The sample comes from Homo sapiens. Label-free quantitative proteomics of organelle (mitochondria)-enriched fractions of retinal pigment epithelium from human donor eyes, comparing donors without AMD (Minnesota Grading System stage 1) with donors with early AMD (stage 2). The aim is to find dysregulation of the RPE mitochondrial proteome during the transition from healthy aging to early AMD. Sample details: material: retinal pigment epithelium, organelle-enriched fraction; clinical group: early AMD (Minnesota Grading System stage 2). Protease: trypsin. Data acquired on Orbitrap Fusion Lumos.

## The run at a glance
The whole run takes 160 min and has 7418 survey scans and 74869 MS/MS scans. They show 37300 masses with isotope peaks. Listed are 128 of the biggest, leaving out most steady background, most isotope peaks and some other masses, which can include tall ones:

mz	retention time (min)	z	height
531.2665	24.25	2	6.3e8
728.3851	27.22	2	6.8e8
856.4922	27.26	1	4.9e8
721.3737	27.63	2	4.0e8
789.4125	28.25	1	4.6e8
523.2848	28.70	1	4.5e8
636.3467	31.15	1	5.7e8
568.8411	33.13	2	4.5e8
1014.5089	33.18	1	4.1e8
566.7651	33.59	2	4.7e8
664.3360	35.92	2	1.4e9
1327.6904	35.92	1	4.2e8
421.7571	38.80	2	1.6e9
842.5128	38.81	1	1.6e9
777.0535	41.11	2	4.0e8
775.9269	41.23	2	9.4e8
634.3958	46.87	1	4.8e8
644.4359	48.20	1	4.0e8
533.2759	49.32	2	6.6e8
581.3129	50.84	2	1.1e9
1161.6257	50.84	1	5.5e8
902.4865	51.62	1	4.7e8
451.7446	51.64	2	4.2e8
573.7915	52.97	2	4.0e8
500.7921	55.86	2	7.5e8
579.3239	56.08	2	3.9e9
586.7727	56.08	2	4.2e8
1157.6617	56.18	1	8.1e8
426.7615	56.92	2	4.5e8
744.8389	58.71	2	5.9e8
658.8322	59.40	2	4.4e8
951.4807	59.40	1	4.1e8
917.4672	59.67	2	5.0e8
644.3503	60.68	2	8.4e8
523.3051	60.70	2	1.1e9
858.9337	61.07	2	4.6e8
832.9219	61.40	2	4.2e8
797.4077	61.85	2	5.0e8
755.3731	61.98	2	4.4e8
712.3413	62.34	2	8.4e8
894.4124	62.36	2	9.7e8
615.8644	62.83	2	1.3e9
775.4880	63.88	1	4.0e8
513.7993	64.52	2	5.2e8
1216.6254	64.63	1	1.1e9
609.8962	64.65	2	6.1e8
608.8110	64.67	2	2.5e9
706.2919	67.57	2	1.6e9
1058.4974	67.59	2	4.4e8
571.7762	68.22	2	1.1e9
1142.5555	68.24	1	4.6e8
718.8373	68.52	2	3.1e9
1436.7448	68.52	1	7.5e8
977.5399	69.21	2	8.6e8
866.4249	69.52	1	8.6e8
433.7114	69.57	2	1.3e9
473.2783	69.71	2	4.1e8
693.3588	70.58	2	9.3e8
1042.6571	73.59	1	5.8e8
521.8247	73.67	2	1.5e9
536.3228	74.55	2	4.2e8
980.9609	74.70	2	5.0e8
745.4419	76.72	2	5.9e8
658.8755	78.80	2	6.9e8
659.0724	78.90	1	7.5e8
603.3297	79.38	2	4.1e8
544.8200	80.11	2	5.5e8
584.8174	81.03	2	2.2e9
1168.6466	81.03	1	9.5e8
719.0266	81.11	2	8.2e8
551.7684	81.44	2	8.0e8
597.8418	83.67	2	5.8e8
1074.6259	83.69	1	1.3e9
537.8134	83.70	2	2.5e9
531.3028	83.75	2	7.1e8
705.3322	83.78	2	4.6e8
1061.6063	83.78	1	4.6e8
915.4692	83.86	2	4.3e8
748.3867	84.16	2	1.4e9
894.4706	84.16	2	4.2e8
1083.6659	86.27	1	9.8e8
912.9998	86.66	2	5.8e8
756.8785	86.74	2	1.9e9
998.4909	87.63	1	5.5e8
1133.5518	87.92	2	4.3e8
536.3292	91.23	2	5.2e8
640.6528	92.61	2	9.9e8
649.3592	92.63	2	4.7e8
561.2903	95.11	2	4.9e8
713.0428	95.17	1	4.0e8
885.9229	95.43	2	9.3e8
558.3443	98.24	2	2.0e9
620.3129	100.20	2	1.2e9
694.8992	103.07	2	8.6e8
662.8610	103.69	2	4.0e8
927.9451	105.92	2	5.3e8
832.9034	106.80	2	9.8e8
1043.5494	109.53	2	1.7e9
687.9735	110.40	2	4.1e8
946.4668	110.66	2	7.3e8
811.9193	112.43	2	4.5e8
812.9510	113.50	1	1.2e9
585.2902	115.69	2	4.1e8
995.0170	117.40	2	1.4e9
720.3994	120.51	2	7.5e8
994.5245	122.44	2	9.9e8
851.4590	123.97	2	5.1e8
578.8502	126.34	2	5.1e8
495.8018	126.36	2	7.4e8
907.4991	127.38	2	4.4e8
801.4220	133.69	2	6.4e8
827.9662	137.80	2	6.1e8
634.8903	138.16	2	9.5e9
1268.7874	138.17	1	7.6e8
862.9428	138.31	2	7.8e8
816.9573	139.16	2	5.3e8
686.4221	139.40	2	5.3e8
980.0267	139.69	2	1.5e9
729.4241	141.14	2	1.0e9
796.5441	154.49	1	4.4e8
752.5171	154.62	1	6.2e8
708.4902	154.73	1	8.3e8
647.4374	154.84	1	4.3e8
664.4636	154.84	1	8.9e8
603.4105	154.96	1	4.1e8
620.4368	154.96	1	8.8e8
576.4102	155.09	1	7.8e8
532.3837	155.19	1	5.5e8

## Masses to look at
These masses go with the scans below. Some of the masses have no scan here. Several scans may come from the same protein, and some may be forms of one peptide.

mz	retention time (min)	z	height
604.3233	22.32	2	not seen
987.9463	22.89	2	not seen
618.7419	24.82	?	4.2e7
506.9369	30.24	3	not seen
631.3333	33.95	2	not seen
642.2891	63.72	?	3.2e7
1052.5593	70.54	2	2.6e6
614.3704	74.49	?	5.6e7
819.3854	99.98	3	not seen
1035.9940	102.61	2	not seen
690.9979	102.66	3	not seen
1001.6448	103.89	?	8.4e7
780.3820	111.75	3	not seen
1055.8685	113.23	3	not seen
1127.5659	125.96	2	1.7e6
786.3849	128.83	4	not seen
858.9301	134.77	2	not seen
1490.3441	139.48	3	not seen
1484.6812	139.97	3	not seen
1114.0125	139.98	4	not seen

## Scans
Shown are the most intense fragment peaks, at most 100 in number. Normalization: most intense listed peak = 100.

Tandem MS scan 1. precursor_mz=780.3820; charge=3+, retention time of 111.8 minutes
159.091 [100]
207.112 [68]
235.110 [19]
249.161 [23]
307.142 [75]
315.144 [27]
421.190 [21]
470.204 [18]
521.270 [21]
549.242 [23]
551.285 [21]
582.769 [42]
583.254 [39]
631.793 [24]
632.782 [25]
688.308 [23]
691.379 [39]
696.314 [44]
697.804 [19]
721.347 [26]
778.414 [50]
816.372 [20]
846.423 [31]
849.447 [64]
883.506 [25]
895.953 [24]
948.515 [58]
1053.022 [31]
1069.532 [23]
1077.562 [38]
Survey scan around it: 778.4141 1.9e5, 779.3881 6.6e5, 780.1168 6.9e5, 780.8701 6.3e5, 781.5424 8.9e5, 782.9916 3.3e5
ID: AYWQVHLDQVEVASGLTLC[+57.0215]K with a sodium ion in place of a proton (+21.982 Da); the site is not settled
Probability correct: 90%
Other possibilities: -
Protein: Cathepsin D (CTSD, P07339)
Peaks accounted for: 159.091 (imm. W); 307.142 (y2); 207.112 (a2); 849.447 (y8); 948.515 (y9); 778.414 (y7); 696.314 (b11 2+); 691.379 (y6); 1077.562 (y10); 1053.022 (y18 2+); 846.423 (y15 2+); 315.144 (internal WQ); 721.347 (y13 2+); 631.793 (b10 2+); 895.953 (y16 2+); 549.242 (b4); 521.270 (y4); 421.190 (b3); 816.372 (b14-NH3 2+); 235.110 (b2)

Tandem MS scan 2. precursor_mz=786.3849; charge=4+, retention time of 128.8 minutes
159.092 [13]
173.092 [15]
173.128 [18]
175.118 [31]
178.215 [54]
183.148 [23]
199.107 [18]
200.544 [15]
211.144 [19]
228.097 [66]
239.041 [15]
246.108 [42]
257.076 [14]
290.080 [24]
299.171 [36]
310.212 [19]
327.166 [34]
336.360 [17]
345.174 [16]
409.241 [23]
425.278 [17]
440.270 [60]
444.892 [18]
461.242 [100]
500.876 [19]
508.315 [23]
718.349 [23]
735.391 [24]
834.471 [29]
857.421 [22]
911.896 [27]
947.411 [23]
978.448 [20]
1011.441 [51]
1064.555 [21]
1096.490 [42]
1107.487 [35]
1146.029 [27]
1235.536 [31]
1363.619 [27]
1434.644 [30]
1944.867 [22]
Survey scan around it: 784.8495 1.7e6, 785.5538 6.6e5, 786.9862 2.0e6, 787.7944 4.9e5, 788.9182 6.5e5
ID: SGTVPTPLVVGLGAAC[+57.0215]EVAQQEMEYDHKR
Probability correct: 99%
Other possibilities: -
Protein: Cysteine desulfurase (NFS1, Q9Y697)
Peaks accounted for: 228.097 (b3-H2O); 440.270 (y3); 1011.441 (y17 2+); 246.108 (b3); 1096.490 (y19 2+); 299.171 (internal VAQ); 1107.487 (y8); 327.166 (b4-H2O); 175.118 (y1); 1235.536 (y9); 1434.644 (y11); 834.471 (b9-H2O); 1146.029 (y20 2+); 1363.619 (y10); 911.896 (y14 2+); 735.391 (b8-H2O); 290.080 (internal C[+57.0215]E); 947.411 (y15 2+); 183.148 (internal PL-CO); 409.241 (internal PTPL); 508.315 (internal PTPLV); 978.448 (y7); 211.144 (internal PL); 310.212 (internal PLV); 199.107 (internal PT); 345.174 (b4)

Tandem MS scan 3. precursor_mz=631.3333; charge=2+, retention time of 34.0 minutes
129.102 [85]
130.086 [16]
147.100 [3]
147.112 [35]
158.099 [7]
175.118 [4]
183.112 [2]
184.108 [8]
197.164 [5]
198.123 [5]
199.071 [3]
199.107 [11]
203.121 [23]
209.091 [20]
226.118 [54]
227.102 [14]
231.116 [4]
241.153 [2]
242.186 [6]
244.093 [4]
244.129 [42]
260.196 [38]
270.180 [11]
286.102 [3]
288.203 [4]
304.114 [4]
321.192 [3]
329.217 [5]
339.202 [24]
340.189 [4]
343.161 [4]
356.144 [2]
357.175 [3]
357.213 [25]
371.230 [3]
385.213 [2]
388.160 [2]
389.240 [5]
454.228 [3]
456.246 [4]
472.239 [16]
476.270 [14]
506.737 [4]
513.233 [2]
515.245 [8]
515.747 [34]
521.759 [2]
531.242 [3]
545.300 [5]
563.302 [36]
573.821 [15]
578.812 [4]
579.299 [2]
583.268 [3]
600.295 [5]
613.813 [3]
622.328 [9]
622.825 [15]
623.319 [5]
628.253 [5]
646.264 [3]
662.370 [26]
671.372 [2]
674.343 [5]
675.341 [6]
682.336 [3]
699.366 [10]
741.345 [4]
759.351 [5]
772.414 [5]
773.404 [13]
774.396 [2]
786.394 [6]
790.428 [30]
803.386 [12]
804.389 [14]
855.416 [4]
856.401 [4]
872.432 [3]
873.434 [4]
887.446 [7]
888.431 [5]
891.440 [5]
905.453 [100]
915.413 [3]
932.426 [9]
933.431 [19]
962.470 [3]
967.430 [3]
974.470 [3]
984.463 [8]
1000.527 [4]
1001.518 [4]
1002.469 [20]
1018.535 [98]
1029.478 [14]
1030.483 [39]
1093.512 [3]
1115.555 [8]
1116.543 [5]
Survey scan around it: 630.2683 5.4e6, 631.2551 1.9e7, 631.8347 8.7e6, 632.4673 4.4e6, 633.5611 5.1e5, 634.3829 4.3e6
ID: DKLDQVSSEIK
Probability correct: 99%
Other possibilities: -
Protein: Very-long-chain 3-oxoacyl-CoA reductase (HSD17B12, Q53GQ0)
Peaks accounted for: 905.453 (y8); 1018.535 (y9); 129.102 (y1-H2O); 226.118 (b2-H2O); 244.129 (b2); 260.196 (y2); 563.302 (y5); 147.112 (y1); 790.428 (y7); 662.370 (y6); 357.213 (b3); 339.202 (b3-H2O); 1002.469 (b9); 130.086 (y1-NH3); 472.239 (b4); 573.821 (y10 2+); 622.825 (parent-NH3 2+); 476.270 (y4); 227.102 (b2-NH3); 773.404 (y7-NH3); 699.366 (b6); 622.328 (parent-H2O 2+); 1115.555 (b10); 984.463 (b9-H2O); 887.446 (y8-H2O); 786.394 (b7); 242.186 (y2-H2O); 329.217 (a3); 600.295 (b5); 888.431 (y8-NH3); 389.240 (y3); 772.414 (y7-H2O); 340.189 (b3-NH3); 244.093 (internal DQ); 1000.527 (y9-H2O); 304.114 (internal SSE); 856.401 (b8-NH3); 1001.518 (y9-NH3); 456.246 (internal LDQV); 855.416 (b8-H2O); 873.434 (b8); 343.161 (internal DQV); 286.102 (internal SSE-H2O); 583.268 (b5-NH3); 371.230 (y3-H2O); 454.228 (b4-H2O); 974.470 (a9); 357.175 (internal LDQ); 682.336 (b6-NH3); 671.372 (a6)
Probable second peptide in the scan: MVPEEEQELR, 2+, precursor 630.30. Ions: 175.118 (y1); 231.116 (b2); 288.203 (y2); 545.300 (y4); 674.343 (y5); 803.386 (y6); 932.426 (y7); 1029.478 (y8)

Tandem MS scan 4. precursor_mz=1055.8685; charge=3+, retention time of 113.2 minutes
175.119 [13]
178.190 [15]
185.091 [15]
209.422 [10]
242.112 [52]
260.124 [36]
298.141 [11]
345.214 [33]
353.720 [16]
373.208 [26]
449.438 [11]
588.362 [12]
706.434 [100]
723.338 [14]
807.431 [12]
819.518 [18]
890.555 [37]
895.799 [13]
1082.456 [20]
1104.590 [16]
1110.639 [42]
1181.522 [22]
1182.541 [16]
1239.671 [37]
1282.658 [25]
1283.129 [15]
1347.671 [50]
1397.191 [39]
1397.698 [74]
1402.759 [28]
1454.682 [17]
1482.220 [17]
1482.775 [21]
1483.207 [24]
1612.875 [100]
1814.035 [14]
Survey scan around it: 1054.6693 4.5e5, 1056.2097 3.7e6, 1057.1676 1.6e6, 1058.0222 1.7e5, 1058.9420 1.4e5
ID: TTGIVMDSGDGVT[-18.0106]HTVPIYEGYALPHAILR
Probability correct: 10%
Other possibilities: TTGIVMDSGDGVTHT[-18.0106]VPIYEGYALPHAILR (confidence 10%); TTGIVMD[-18.0106]SGDGVTHTVPIYEGYALPHAILR (confidence 10%); TTGIVMDSGD[-18.0106]GVTHTVPIYEGYALPHAILR (confidence 10%)
Positional isomers that this scan does not fully resolve.
Protein: Actin, cytoplasmic 2 (ACTG1, P63261) (or a close relative), if the peptide is right
Peaks accounted for (top candidate): 1612.875 (y14); 706.434 (y6); 1397.698 (y26 2+ isotope); 242.112 (b3-H2O); 1110.639 (y10); 1397.191 (y26 2+); 890.555 (y8); 1239.671 (y11); 260.124 (b3); 345.214 (y6-NH3 2+); 1402.759 (y12); 373.208 (b4); 819.518 (y7); 353.720 (y6 2+); 185.091 (b2-H2O); 723.338 (internal PIYEGY); 175.119 (y1)

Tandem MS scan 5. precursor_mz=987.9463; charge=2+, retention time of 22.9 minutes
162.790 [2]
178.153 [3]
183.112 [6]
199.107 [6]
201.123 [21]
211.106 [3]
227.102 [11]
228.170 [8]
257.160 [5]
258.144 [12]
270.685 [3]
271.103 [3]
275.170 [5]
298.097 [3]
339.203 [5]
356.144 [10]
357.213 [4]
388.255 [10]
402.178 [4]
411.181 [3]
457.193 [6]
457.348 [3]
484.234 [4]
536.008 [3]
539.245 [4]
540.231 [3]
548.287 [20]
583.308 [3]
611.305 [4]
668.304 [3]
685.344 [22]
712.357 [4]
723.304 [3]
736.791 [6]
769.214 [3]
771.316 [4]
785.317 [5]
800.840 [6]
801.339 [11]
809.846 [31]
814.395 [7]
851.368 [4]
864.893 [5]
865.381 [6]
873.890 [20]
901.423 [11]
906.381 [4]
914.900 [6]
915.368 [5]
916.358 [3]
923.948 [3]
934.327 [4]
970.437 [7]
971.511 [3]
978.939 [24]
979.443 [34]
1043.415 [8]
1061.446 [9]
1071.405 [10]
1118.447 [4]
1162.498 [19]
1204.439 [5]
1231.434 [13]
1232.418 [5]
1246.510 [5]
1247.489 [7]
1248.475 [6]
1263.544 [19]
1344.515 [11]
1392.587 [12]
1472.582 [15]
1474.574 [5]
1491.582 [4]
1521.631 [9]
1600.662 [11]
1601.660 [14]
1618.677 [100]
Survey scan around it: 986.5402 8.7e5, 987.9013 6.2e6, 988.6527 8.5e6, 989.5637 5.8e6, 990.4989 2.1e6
ID: EVKPEETTC[+57.0215]SEHC[+57.0215]LQK
Probability correct: 99%
Other possibilities: -
Protein: Mitochondrial import inner membrane translocase subunit Tim9 (TIMM9, Q9Y5J7)
Peaks accounted for: 1618.677 (y13); 979.443 (parent-NH3 2+); 809.846 (y13 2+); 978.939 (parent-H2O 2+); 685.344 (y5); 201.123 (a2); 548.287 (y4); 873.890 (y14 2+); 1263.544 (y10); 1162.498 (y9); 1601.660 (y13-NH3); 258.144 (y2-NH3); 1392.587 (y11); 801.339 (y13-NH3 2+); 901.423 (y7); 227.102 (internal PE); 1600.662 (y13-H2O); 388.255 (y3); 356.144 (internal PEE); 1061.446 (y8); 1521.631 (y12); 228.170 (internal VK); 814.395 (y6); 800.840 (y13-H2O 2+); 914.900 (b15 2+); 865.381 (y14-NH3 2+); 457.193 (internal PEET); 199.107 (internal PE-CO); 275.170 (y2); 257.160 (y2-H2O); 1246.510 (y10-NH3); 785.317 (b13-H2O 2+); 339.203 (b3-H2O); 864.893 (y14-H2O 2+); 357.213 (b3); 402.178 (internal C[+57.0215]LQ); 906.381 (b15-NH3 2+); 712.357 (b6); 583.308 (b5); 298.097 (internal HC[+57.0215]); 211.106 (b2-H2O); 411.181 (internal HC[+57.0215]L)

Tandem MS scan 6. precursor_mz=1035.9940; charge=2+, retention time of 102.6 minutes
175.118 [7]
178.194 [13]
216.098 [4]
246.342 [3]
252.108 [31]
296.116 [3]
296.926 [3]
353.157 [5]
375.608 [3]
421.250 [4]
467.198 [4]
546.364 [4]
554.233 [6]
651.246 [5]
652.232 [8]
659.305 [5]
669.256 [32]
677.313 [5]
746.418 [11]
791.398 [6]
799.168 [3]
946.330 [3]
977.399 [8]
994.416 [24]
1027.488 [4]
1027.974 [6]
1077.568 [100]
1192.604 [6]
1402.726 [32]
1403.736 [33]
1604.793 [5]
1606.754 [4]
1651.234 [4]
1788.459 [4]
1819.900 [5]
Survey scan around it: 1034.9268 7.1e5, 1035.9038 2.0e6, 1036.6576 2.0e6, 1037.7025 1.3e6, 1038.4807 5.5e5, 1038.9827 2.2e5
ID: HNTNSDPLDPSFPVEFVR
Probability correct: 99%
Other possibilities: -
Protein: Protein O-mannosyl-transferase 2 (POMT2, Q9UKY4)
Peaks accounted for: 1077.568 (y9); 1403.736 (y12 isotope); 1402.726 (y12); 669.256 (b6); 252.108 (b2); 994.416 (b9); 746.418 (y6); 977.399 (b9-NH3); 652.232 (b6-NH3); 175.118 (y1); 554.233 (b5); 1192.604 (y10); 651.246 (b6-H2O); 353.157 (b3); 1604.793 (y14); 1819.900 (y16); 467.198 (b4); 1027.488 (parent-NH3 2+); 421.250 (y3); 216.098 (internal NT)

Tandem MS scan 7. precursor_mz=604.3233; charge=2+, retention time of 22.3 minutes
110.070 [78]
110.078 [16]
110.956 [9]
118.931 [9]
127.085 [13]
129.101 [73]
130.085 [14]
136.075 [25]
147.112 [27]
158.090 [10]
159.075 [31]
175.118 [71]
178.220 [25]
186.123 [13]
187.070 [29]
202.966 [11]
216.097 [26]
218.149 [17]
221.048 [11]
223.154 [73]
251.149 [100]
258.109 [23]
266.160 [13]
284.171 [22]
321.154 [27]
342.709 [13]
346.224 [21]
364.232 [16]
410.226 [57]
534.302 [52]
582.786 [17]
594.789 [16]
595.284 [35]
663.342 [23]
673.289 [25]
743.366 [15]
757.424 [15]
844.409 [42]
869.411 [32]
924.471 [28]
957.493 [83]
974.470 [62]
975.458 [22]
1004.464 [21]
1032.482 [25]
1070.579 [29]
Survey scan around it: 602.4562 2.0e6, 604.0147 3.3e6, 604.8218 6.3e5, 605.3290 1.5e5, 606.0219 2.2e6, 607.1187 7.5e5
ID: HLITTQTEHK
Probability correct: 99%
Other possibilities: -
Protein: Cysteine desulfurase (NFS1, Q9Y697)
Peaks accounted for: 251.149 (b2); 957.493 (y8); 110.070 (imm. H); 223.154 (a2); 129.101 (y1-H2O); 844.409 (y7); 1070.579 (y9); 924.471 (b8); 147.112 (y1); 284.171 (y2); 346.224 (b3-H2O); 364.232 (b3); 743.366 (y6); 130.085 (y1-NH3); 266.160 (y2-H2O)

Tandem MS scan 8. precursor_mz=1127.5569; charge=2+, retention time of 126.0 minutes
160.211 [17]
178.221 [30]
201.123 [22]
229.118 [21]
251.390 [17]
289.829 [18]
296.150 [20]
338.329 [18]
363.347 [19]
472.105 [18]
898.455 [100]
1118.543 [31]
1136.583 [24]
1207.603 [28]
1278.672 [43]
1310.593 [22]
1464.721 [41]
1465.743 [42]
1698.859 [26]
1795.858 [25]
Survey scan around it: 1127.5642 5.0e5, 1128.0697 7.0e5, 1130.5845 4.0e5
ID: DLETPPHWAAYDTGLELLGR
Probability correct: 90%
Other possibilities: -
Protein: Prolyl 3-hydroxylase 3 (P3H3, Q8IVL6)
Peaks accounted for: 898.455 (y16 2+); 1278.672 (y12); 1464.721 (y13); 1118.543 (b10); 1698.859 (y15); 1136.583 (y10); 201.123 (a2); 229.118 (b2)

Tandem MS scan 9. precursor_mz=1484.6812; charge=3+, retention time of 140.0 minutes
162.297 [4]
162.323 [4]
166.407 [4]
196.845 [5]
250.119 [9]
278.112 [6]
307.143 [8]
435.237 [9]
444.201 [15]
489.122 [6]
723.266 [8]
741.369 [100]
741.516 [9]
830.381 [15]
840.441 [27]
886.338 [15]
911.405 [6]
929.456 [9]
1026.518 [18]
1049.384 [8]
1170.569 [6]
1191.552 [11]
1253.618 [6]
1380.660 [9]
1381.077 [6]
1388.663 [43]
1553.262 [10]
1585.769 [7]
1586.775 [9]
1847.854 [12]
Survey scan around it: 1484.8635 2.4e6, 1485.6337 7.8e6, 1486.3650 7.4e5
ID: NYMDAQYYGEIGIGTPPQC[+57.0215]FTVVFDTGSSNLWVPSIHC[+57.0215]K
Probability correct: 90%
Other possibilities: -
Protein: Cathepsin D (CTSD, P07339)
Peaks accounted for: 741.369 (y6); 1388.663 (y24 2+); 840.441 (y7); 1026.518 (y8); 886.338 (b7); 444.201 (y3); 1847.854 (y16); 435.237 (internal PSIH); 1586.775 (y14 isotope); 250.119 (a2); 1049.384 (b8); 307.143 (y2); 723.266 (b6); 1585.769 (y14); 278.112 (b2)

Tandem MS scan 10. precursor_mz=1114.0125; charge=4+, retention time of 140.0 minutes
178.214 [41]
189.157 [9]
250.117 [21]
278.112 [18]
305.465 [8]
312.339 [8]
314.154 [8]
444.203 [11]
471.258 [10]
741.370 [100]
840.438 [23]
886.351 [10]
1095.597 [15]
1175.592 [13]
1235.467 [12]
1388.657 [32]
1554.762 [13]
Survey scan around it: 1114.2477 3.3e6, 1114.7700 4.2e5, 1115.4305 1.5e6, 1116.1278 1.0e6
ID: NYMDAQYYGEIGIGTPPQC[+57.0215]FTVVFDTGSSNLWVPSIHC[+57.0215]K with an M+1 precursor
Probability correct: 60%
Other possibilities: -
Protein: Cathepsin D (CTSD, P07339), if the peptide is right
Peaks accounted for: 741.370 (y6); 1388.657 (y24 2+); 840.438 (y7); 250.117 (a2); 278.112 (b2); 1235.467 (b10); 444.203 (y3)

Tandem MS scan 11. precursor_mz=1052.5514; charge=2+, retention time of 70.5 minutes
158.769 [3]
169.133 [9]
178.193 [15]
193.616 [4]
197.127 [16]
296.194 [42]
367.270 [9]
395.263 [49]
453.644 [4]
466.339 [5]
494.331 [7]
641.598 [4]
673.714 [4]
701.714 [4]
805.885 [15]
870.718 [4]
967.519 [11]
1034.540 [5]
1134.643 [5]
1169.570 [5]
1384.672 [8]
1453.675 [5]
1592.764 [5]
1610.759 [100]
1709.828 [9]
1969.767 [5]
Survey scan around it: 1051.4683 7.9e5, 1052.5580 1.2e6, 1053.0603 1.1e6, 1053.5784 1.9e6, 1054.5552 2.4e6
ID: PVVVVPEGSASDTHEQAILR
Probability correct: 90%
Other possibilities: -
Protein: Dolichyl-diphosphooligosaccharide--protein glycosyltransferase subunit 2 (RPN2, P04844)
Peaks accounted for: 1610.759 (y15); 395.263 (b4); 296.194 (b3); 197.127 (b2); 805.885 (y15 2+); 967.519 (y8); 169.133 (a2); 367.270 (a4); 1709.828 (y16); 1384.672 (y13); 494.331 (b5); 1169.570 (y10); 1592.764 (y15-H2O)

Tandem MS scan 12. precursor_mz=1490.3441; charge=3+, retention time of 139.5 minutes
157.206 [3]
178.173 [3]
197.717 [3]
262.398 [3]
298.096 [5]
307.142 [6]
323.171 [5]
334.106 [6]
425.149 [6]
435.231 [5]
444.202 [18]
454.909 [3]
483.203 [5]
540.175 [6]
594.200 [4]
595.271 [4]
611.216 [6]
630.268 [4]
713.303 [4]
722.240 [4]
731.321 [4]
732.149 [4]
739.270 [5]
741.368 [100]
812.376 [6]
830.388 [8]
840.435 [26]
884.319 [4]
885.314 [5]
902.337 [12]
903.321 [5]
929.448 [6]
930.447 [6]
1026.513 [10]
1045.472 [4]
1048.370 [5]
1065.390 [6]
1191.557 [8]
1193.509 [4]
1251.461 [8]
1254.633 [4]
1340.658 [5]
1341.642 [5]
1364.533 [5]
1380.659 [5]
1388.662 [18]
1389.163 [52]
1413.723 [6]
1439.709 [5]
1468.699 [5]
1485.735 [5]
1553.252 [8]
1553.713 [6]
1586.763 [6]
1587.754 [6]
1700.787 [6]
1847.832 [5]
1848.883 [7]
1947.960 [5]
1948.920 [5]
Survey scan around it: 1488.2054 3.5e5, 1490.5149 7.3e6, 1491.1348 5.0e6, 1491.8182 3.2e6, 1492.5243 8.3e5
Relative to scan 9, the neutral mass is about 16.99 Da heavier. Shared peaks include that scan's y2, y3, y6, y7 and y8.
ID: NYM[+15.9949]DAQYYGEIGIGTPPQC[+57.0215]FTVVFDTGSSN[+0.9840]LWVPSIHC[+57.0215]K
Probability correct: 95%
Other possibilities: -
Protein: Cathepsin D (CTSD, P07339)
Peaks accounted for: 741.368 (y6); 1389.163 (y24 2+); 840.435 (y7); 444.202 (y3); 902.337 (b7); 1026.513 (y8); 1251.461 (b10); 1553.252 (y28 2+); 1848.883 (y16); 307.142 (y2); 1065.390 (b8); 334.106 (internal M[+15.9949]DA); 1587.754 (y14 isotope); 540.175 (b4); 1586.763 (y14); 425.149 (b3); 611.216 (b5); 1341.642 (y11); 435.231 (internal PSIH); 1947.960 (y17); 1485.735 (y13); 1380.659 (y24-NH3 2+); 298.096 (internal HC[+57.0215]); 1364.533 (b11); 1439.709 (y25 2+); 1468.699 (y13-NH3); 323.171 (internal PPQ); 885.314 (b7-NH3); 739.270 (b6); 1048.370 (b8-NH3); 483.203 (internal PPQC[+57.0215]); 884.319 (b7-H2O); 1254.633 (y10); 731.321 (internal PPQC[+57.0215]FT); 630.268 (internal PPQC[+57.0215]F); 722.240 (b6-NH3)

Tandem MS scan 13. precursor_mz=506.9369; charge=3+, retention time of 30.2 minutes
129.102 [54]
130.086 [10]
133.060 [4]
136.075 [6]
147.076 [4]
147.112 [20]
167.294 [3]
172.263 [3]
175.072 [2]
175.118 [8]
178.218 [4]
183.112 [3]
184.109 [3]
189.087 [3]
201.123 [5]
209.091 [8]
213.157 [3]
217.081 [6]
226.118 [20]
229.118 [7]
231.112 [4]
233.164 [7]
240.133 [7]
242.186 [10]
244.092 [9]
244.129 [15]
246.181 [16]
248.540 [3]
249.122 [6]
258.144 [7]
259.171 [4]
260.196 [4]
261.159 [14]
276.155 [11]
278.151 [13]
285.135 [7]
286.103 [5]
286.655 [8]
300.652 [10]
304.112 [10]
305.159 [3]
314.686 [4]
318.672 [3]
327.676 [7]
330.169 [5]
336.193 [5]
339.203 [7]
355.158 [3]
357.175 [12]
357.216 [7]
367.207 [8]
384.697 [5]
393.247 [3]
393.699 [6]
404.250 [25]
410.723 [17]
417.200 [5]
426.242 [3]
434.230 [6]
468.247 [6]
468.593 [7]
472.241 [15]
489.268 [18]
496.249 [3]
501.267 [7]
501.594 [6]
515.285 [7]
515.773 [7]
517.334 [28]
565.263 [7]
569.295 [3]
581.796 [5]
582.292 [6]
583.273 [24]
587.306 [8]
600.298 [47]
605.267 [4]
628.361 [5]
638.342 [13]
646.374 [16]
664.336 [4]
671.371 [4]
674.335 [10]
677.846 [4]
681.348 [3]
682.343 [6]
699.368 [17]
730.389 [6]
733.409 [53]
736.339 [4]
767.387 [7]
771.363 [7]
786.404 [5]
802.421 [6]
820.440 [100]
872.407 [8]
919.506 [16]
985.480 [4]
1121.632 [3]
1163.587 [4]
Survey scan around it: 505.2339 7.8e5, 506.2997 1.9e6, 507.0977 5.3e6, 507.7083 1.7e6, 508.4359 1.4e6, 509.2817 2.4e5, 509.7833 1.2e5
Compared with scan 3, the neutral mass is about 257.14 Da heavier. Shared peaks include scan 3's b2, b3, b4, b5, b6, b7 and y1. Moved by the same mass: scan 3's y2 to 517.334 (y4 here), y3 to 646.374 (y5 here), y4 to 733.409 (y6 here), y5 to 820.440 (y7 here), y6 to 919.506 (y8 here).
ID: DKLDQVSSEIKEK
Probability correct: 99%
Other possibilities: -
Protein: Very-long-chain 3-oxoacyl-CoA reductase (HSD17B12, Q53GQ0)
Peaks accounted for: 820.440 (y7); 129.102 (y1-H2O); 733.409 (y6); 600.298 (b5); 517.334 (y4); 404.250 (y3); 583.273 (b5-NH3); 226.118 (b2-H2O); 147.112 (y1); 699.368 (b6); 410.723 (y7 2+); 646.374 (y5); 919.506 (y8); 472.241 (b4); 244.129 (b2); 638.342 (y11 2+); 357.175 (internal LDQ); 276.155 (y2); 242.186 (internal KL); 304.112 (internal SSE); 300.652 (b5 2+); 130.086 (y1-NH3); 244.092 (internal DQ); 367.207 (y6 2+); 357.216 (b3); 339.203 (b3-H2O); 515.773 (y9-NH3 2+); 501.267 (parent-NH3 3+); 258.144 (y2-H2O); 229.118 (internal LD); 515.285 (y9-H2O 2+); 468.593 (y12 3+); 802.421 (y7-H2O); 393.699 (b7 2+); 217.081 (internal SE); 582.292 (b5-H2O); 682.343 (b6-NH3); 581.796 (y10 2+); 384.697 (b7-H2O 2+); 786.404 (b7); 201.123 (internal LD-CO); 286.103 (internal SSE-H2O); 628.361 (y5-H2O); 417.200 (internal SSEI); 671.371 (a6); 147.076 (internal SS-CO); 314.686 (y5-H2O 2+); 677.846 (b12-H2O 2+); 259.171 (y4 2+); 189.087 (internal SE-CO); 681.348 (b6-H2O); 175.072 (internal SS)

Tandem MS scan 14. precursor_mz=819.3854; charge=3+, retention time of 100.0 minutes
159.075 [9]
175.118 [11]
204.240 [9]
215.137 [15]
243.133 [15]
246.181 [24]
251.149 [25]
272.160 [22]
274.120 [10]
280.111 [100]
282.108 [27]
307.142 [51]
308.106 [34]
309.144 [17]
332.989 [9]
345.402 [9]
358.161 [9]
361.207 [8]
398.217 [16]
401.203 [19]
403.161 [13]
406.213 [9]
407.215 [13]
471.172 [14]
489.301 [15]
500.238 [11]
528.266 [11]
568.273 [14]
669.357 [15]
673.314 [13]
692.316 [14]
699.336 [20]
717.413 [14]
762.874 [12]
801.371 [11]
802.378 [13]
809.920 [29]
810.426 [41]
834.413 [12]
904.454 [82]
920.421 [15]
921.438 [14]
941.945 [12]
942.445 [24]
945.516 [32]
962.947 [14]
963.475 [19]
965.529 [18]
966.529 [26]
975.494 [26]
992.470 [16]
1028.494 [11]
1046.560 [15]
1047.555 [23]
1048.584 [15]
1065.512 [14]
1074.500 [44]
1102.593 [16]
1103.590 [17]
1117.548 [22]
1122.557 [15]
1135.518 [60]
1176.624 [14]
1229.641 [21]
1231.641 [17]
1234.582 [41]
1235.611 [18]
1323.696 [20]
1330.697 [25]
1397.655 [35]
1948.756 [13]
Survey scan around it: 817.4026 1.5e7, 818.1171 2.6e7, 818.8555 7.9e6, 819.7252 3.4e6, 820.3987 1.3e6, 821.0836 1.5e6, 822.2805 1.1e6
ID: TGLEMGDELLYVC[+57.0215]APGHIMGHR
Probability correct: 99%
Other possibilities: -
Protein: Sushi domain-containing protein 5 (SUSD5, O60279)
Peaks accounted for: 904.454 (y8); 1135.518 (y10); 1234.582 (y11); 1397.655 (y12); 975.494 (y9); 272.160 (b3); 699.336 (y12 2+); 401.203 (b4); 962.947 (y17 2+); 568.273 (y10 2+); 175.118 (y1); 1028.494 (y18 2+); 500.238 (y4); 159.075 (b2); 358.161 (internal DEL)

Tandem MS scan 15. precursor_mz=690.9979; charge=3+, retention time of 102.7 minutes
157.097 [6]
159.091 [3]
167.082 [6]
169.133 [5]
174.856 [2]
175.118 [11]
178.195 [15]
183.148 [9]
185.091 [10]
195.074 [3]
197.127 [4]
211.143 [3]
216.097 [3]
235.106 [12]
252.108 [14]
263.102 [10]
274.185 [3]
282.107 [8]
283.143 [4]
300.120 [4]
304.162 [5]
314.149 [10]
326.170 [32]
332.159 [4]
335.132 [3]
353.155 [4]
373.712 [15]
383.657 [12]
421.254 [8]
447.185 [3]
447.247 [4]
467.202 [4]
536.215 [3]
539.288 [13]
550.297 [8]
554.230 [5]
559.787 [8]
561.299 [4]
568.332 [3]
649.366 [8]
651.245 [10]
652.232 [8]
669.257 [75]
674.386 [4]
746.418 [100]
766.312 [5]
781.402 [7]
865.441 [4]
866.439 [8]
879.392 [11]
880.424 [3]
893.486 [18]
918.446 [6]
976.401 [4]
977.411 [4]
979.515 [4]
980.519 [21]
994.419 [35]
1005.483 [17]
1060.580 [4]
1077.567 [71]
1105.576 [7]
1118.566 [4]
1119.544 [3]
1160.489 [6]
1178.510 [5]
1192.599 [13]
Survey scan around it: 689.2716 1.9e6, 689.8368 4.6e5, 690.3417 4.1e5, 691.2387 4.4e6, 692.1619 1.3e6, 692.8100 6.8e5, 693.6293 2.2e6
The same neutral mass as scan 6, at another charge and at about the same time. Recurring here: scan 6's b5, b6, b9, y1, y3, y6, y9 and y10.
ID: HNTNSDPLDPSFPVEFVR
Probability correct: 99%
Other possibilities: -
Protein: Protein O-mannosyl-transferase 2 (POMT2, Q9UKY4)
Peaks accounted for: 746.418 (y6); 669.257 (b6); 1077.567 (y9); 994.419 (b9); 326.170 (internal DPL); 980.519 (y8); 893.486 (y7); 373.712 (y6 2+); 252.108 (b2); 539.288 (y9 2+); 1192.599 (y10); 383.657 (b7 2+); 235.106 (internal SF); 879.392 (b8); 175.118 (y1); 185.091 (internal PS); 651.245 (b6-H2O); 314.149 (internal PSF-H2O); 183.148 (internal PL-CO); 649.366 (y5); 652.232 (b6-NH3); 550.297 (y4); 282.107 (internal SDP-H2O); 421.254 (y3); 1160.489 (b11-H2O); 157.097 (internal PS-CO); 167.082 (internal PS-H2O); 766.312 (b7); 169.133 (internal PV-CO); 1178.510 (b11); 554.230 (b5); 197.127 (internal PV); 977.411 (b9-H2O isotope); 447.247 (y7 2+); 353.155 (b3); 300.120 (internal SDP); 976.401 (b9-H2O); 467.202 (b4); 332.159 (internal PSF); 211.143 (internal PL); 216.097 (internal NT); 274.185 (y2); 335.132 (b6 2+); 536.215 (b5-H2O); 447.185 (internal DPSF)

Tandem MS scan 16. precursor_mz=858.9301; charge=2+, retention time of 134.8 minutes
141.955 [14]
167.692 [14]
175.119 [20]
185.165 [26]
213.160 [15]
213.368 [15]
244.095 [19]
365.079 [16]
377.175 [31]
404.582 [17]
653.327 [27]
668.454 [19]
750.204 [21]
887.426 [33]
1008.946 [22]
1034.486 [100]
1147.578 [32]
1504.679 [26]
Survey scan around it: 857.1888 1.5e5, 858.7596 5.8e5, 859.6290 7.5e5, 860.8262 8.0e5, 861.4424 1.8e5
ID: LVDQNIFSFYLSRD
Probability correct: 90%
Other possibilities: -
Protein: Cathepsin D (CTSD, P07339)
Peaks accounted for: 1034.486 (y8); 887.426 (y7); 1147.578 (y9); 377.175 (y3); 653.327 (y5); 185.165 (a2); 1504.679 (y12); 244.095 (internal DQ); 213.160 (b2)

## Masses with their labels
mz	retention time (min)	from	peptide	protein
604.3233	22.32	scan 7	HLITTQTEHK	NFS1
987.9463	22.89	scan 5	EVKPEETTC[+57.0215]SEHC[+57.0215]LQK	TIMM9
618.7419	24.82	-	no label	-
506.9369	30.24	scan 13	DKLDQVSSEIKEK	HSD17B12
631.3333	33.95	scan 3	DKLDQVSSEIK	HSD17B12
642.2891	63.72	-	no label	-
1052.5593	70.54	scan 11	PVVVVPEGSASDTHEQAILR	RPN2
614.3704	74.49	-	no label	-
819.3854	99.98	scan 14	TGLEMGDELLYVC[+57.0215]APGHIMGHR	SUSD5
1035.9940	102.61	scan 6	HNTNSDPLDPSFPVEFVR	POMT2
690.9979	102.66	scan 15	HNTNSDPLDPSFPVEFVR	POMT2
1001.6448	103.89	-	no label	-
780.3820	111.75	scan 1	AYWQVHLDQVEVASGLTLC[+57.0215]K plus a sodium ion in place of a proton (+21.982 Da), site not determined	CTSD
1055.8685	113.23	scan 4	TTGIVMDSGDGVT[-18.0106]HTVPIYEGYALPHAILR (only a guess)	ACTG1 (or a close relative), if the peptide is right
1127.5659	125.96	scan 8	DLETPPHWAAYDTGLELLGR	P3H3
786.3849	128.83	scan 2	SGTVPTPLVVGLGAAC[+57.0215]EVAQQEMEYDHKR	NFS1
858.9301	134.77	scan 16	LVDQNIFSFYLSRD	CTSD
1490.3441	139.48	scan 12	NYM[+15.9949]DAQYYGEIGIGTPPQC[+57.0215]FTVVFDTGSSN[+0.9840]LWVPSIHC[+57.0215]K	CTSD
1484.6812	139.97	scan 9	NYMDAQYYGEIGIGTPPQC[+57.0215]FTVVFDTGSSNLWVPSIHC[+57.0215]K	CTSD
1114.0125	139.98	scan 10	NYMDAQYYGEIGIGTPPQC[+57.0215]FTVVFDTGSSNLWVPSIHC[+57.0215]K with an M+1 precursor (uncertain)	CTSD, if the peptide is right

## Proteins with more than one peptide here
- Scans 1, 9, 12 and 16: 3 peptides of Cathepsin D (CTSD, P07339). These scans cover residues 73-111, 223-236 and 268-287 of its 412 residues. Scan 10 may belong here too.
- Scans 2 and 7: 2 peptides of Cysteine desulfurase (NFS1, Q9Y697). These scans cover residues 148-157 and 293-321 of its 457 residues.
- Scans 3 and 13: 2 peptides of Very-long-chain 3-oxoacyl-CoA reductase (HSD17B12, Q53GQ0). These scans cover residues 85-97 of its 312 residues.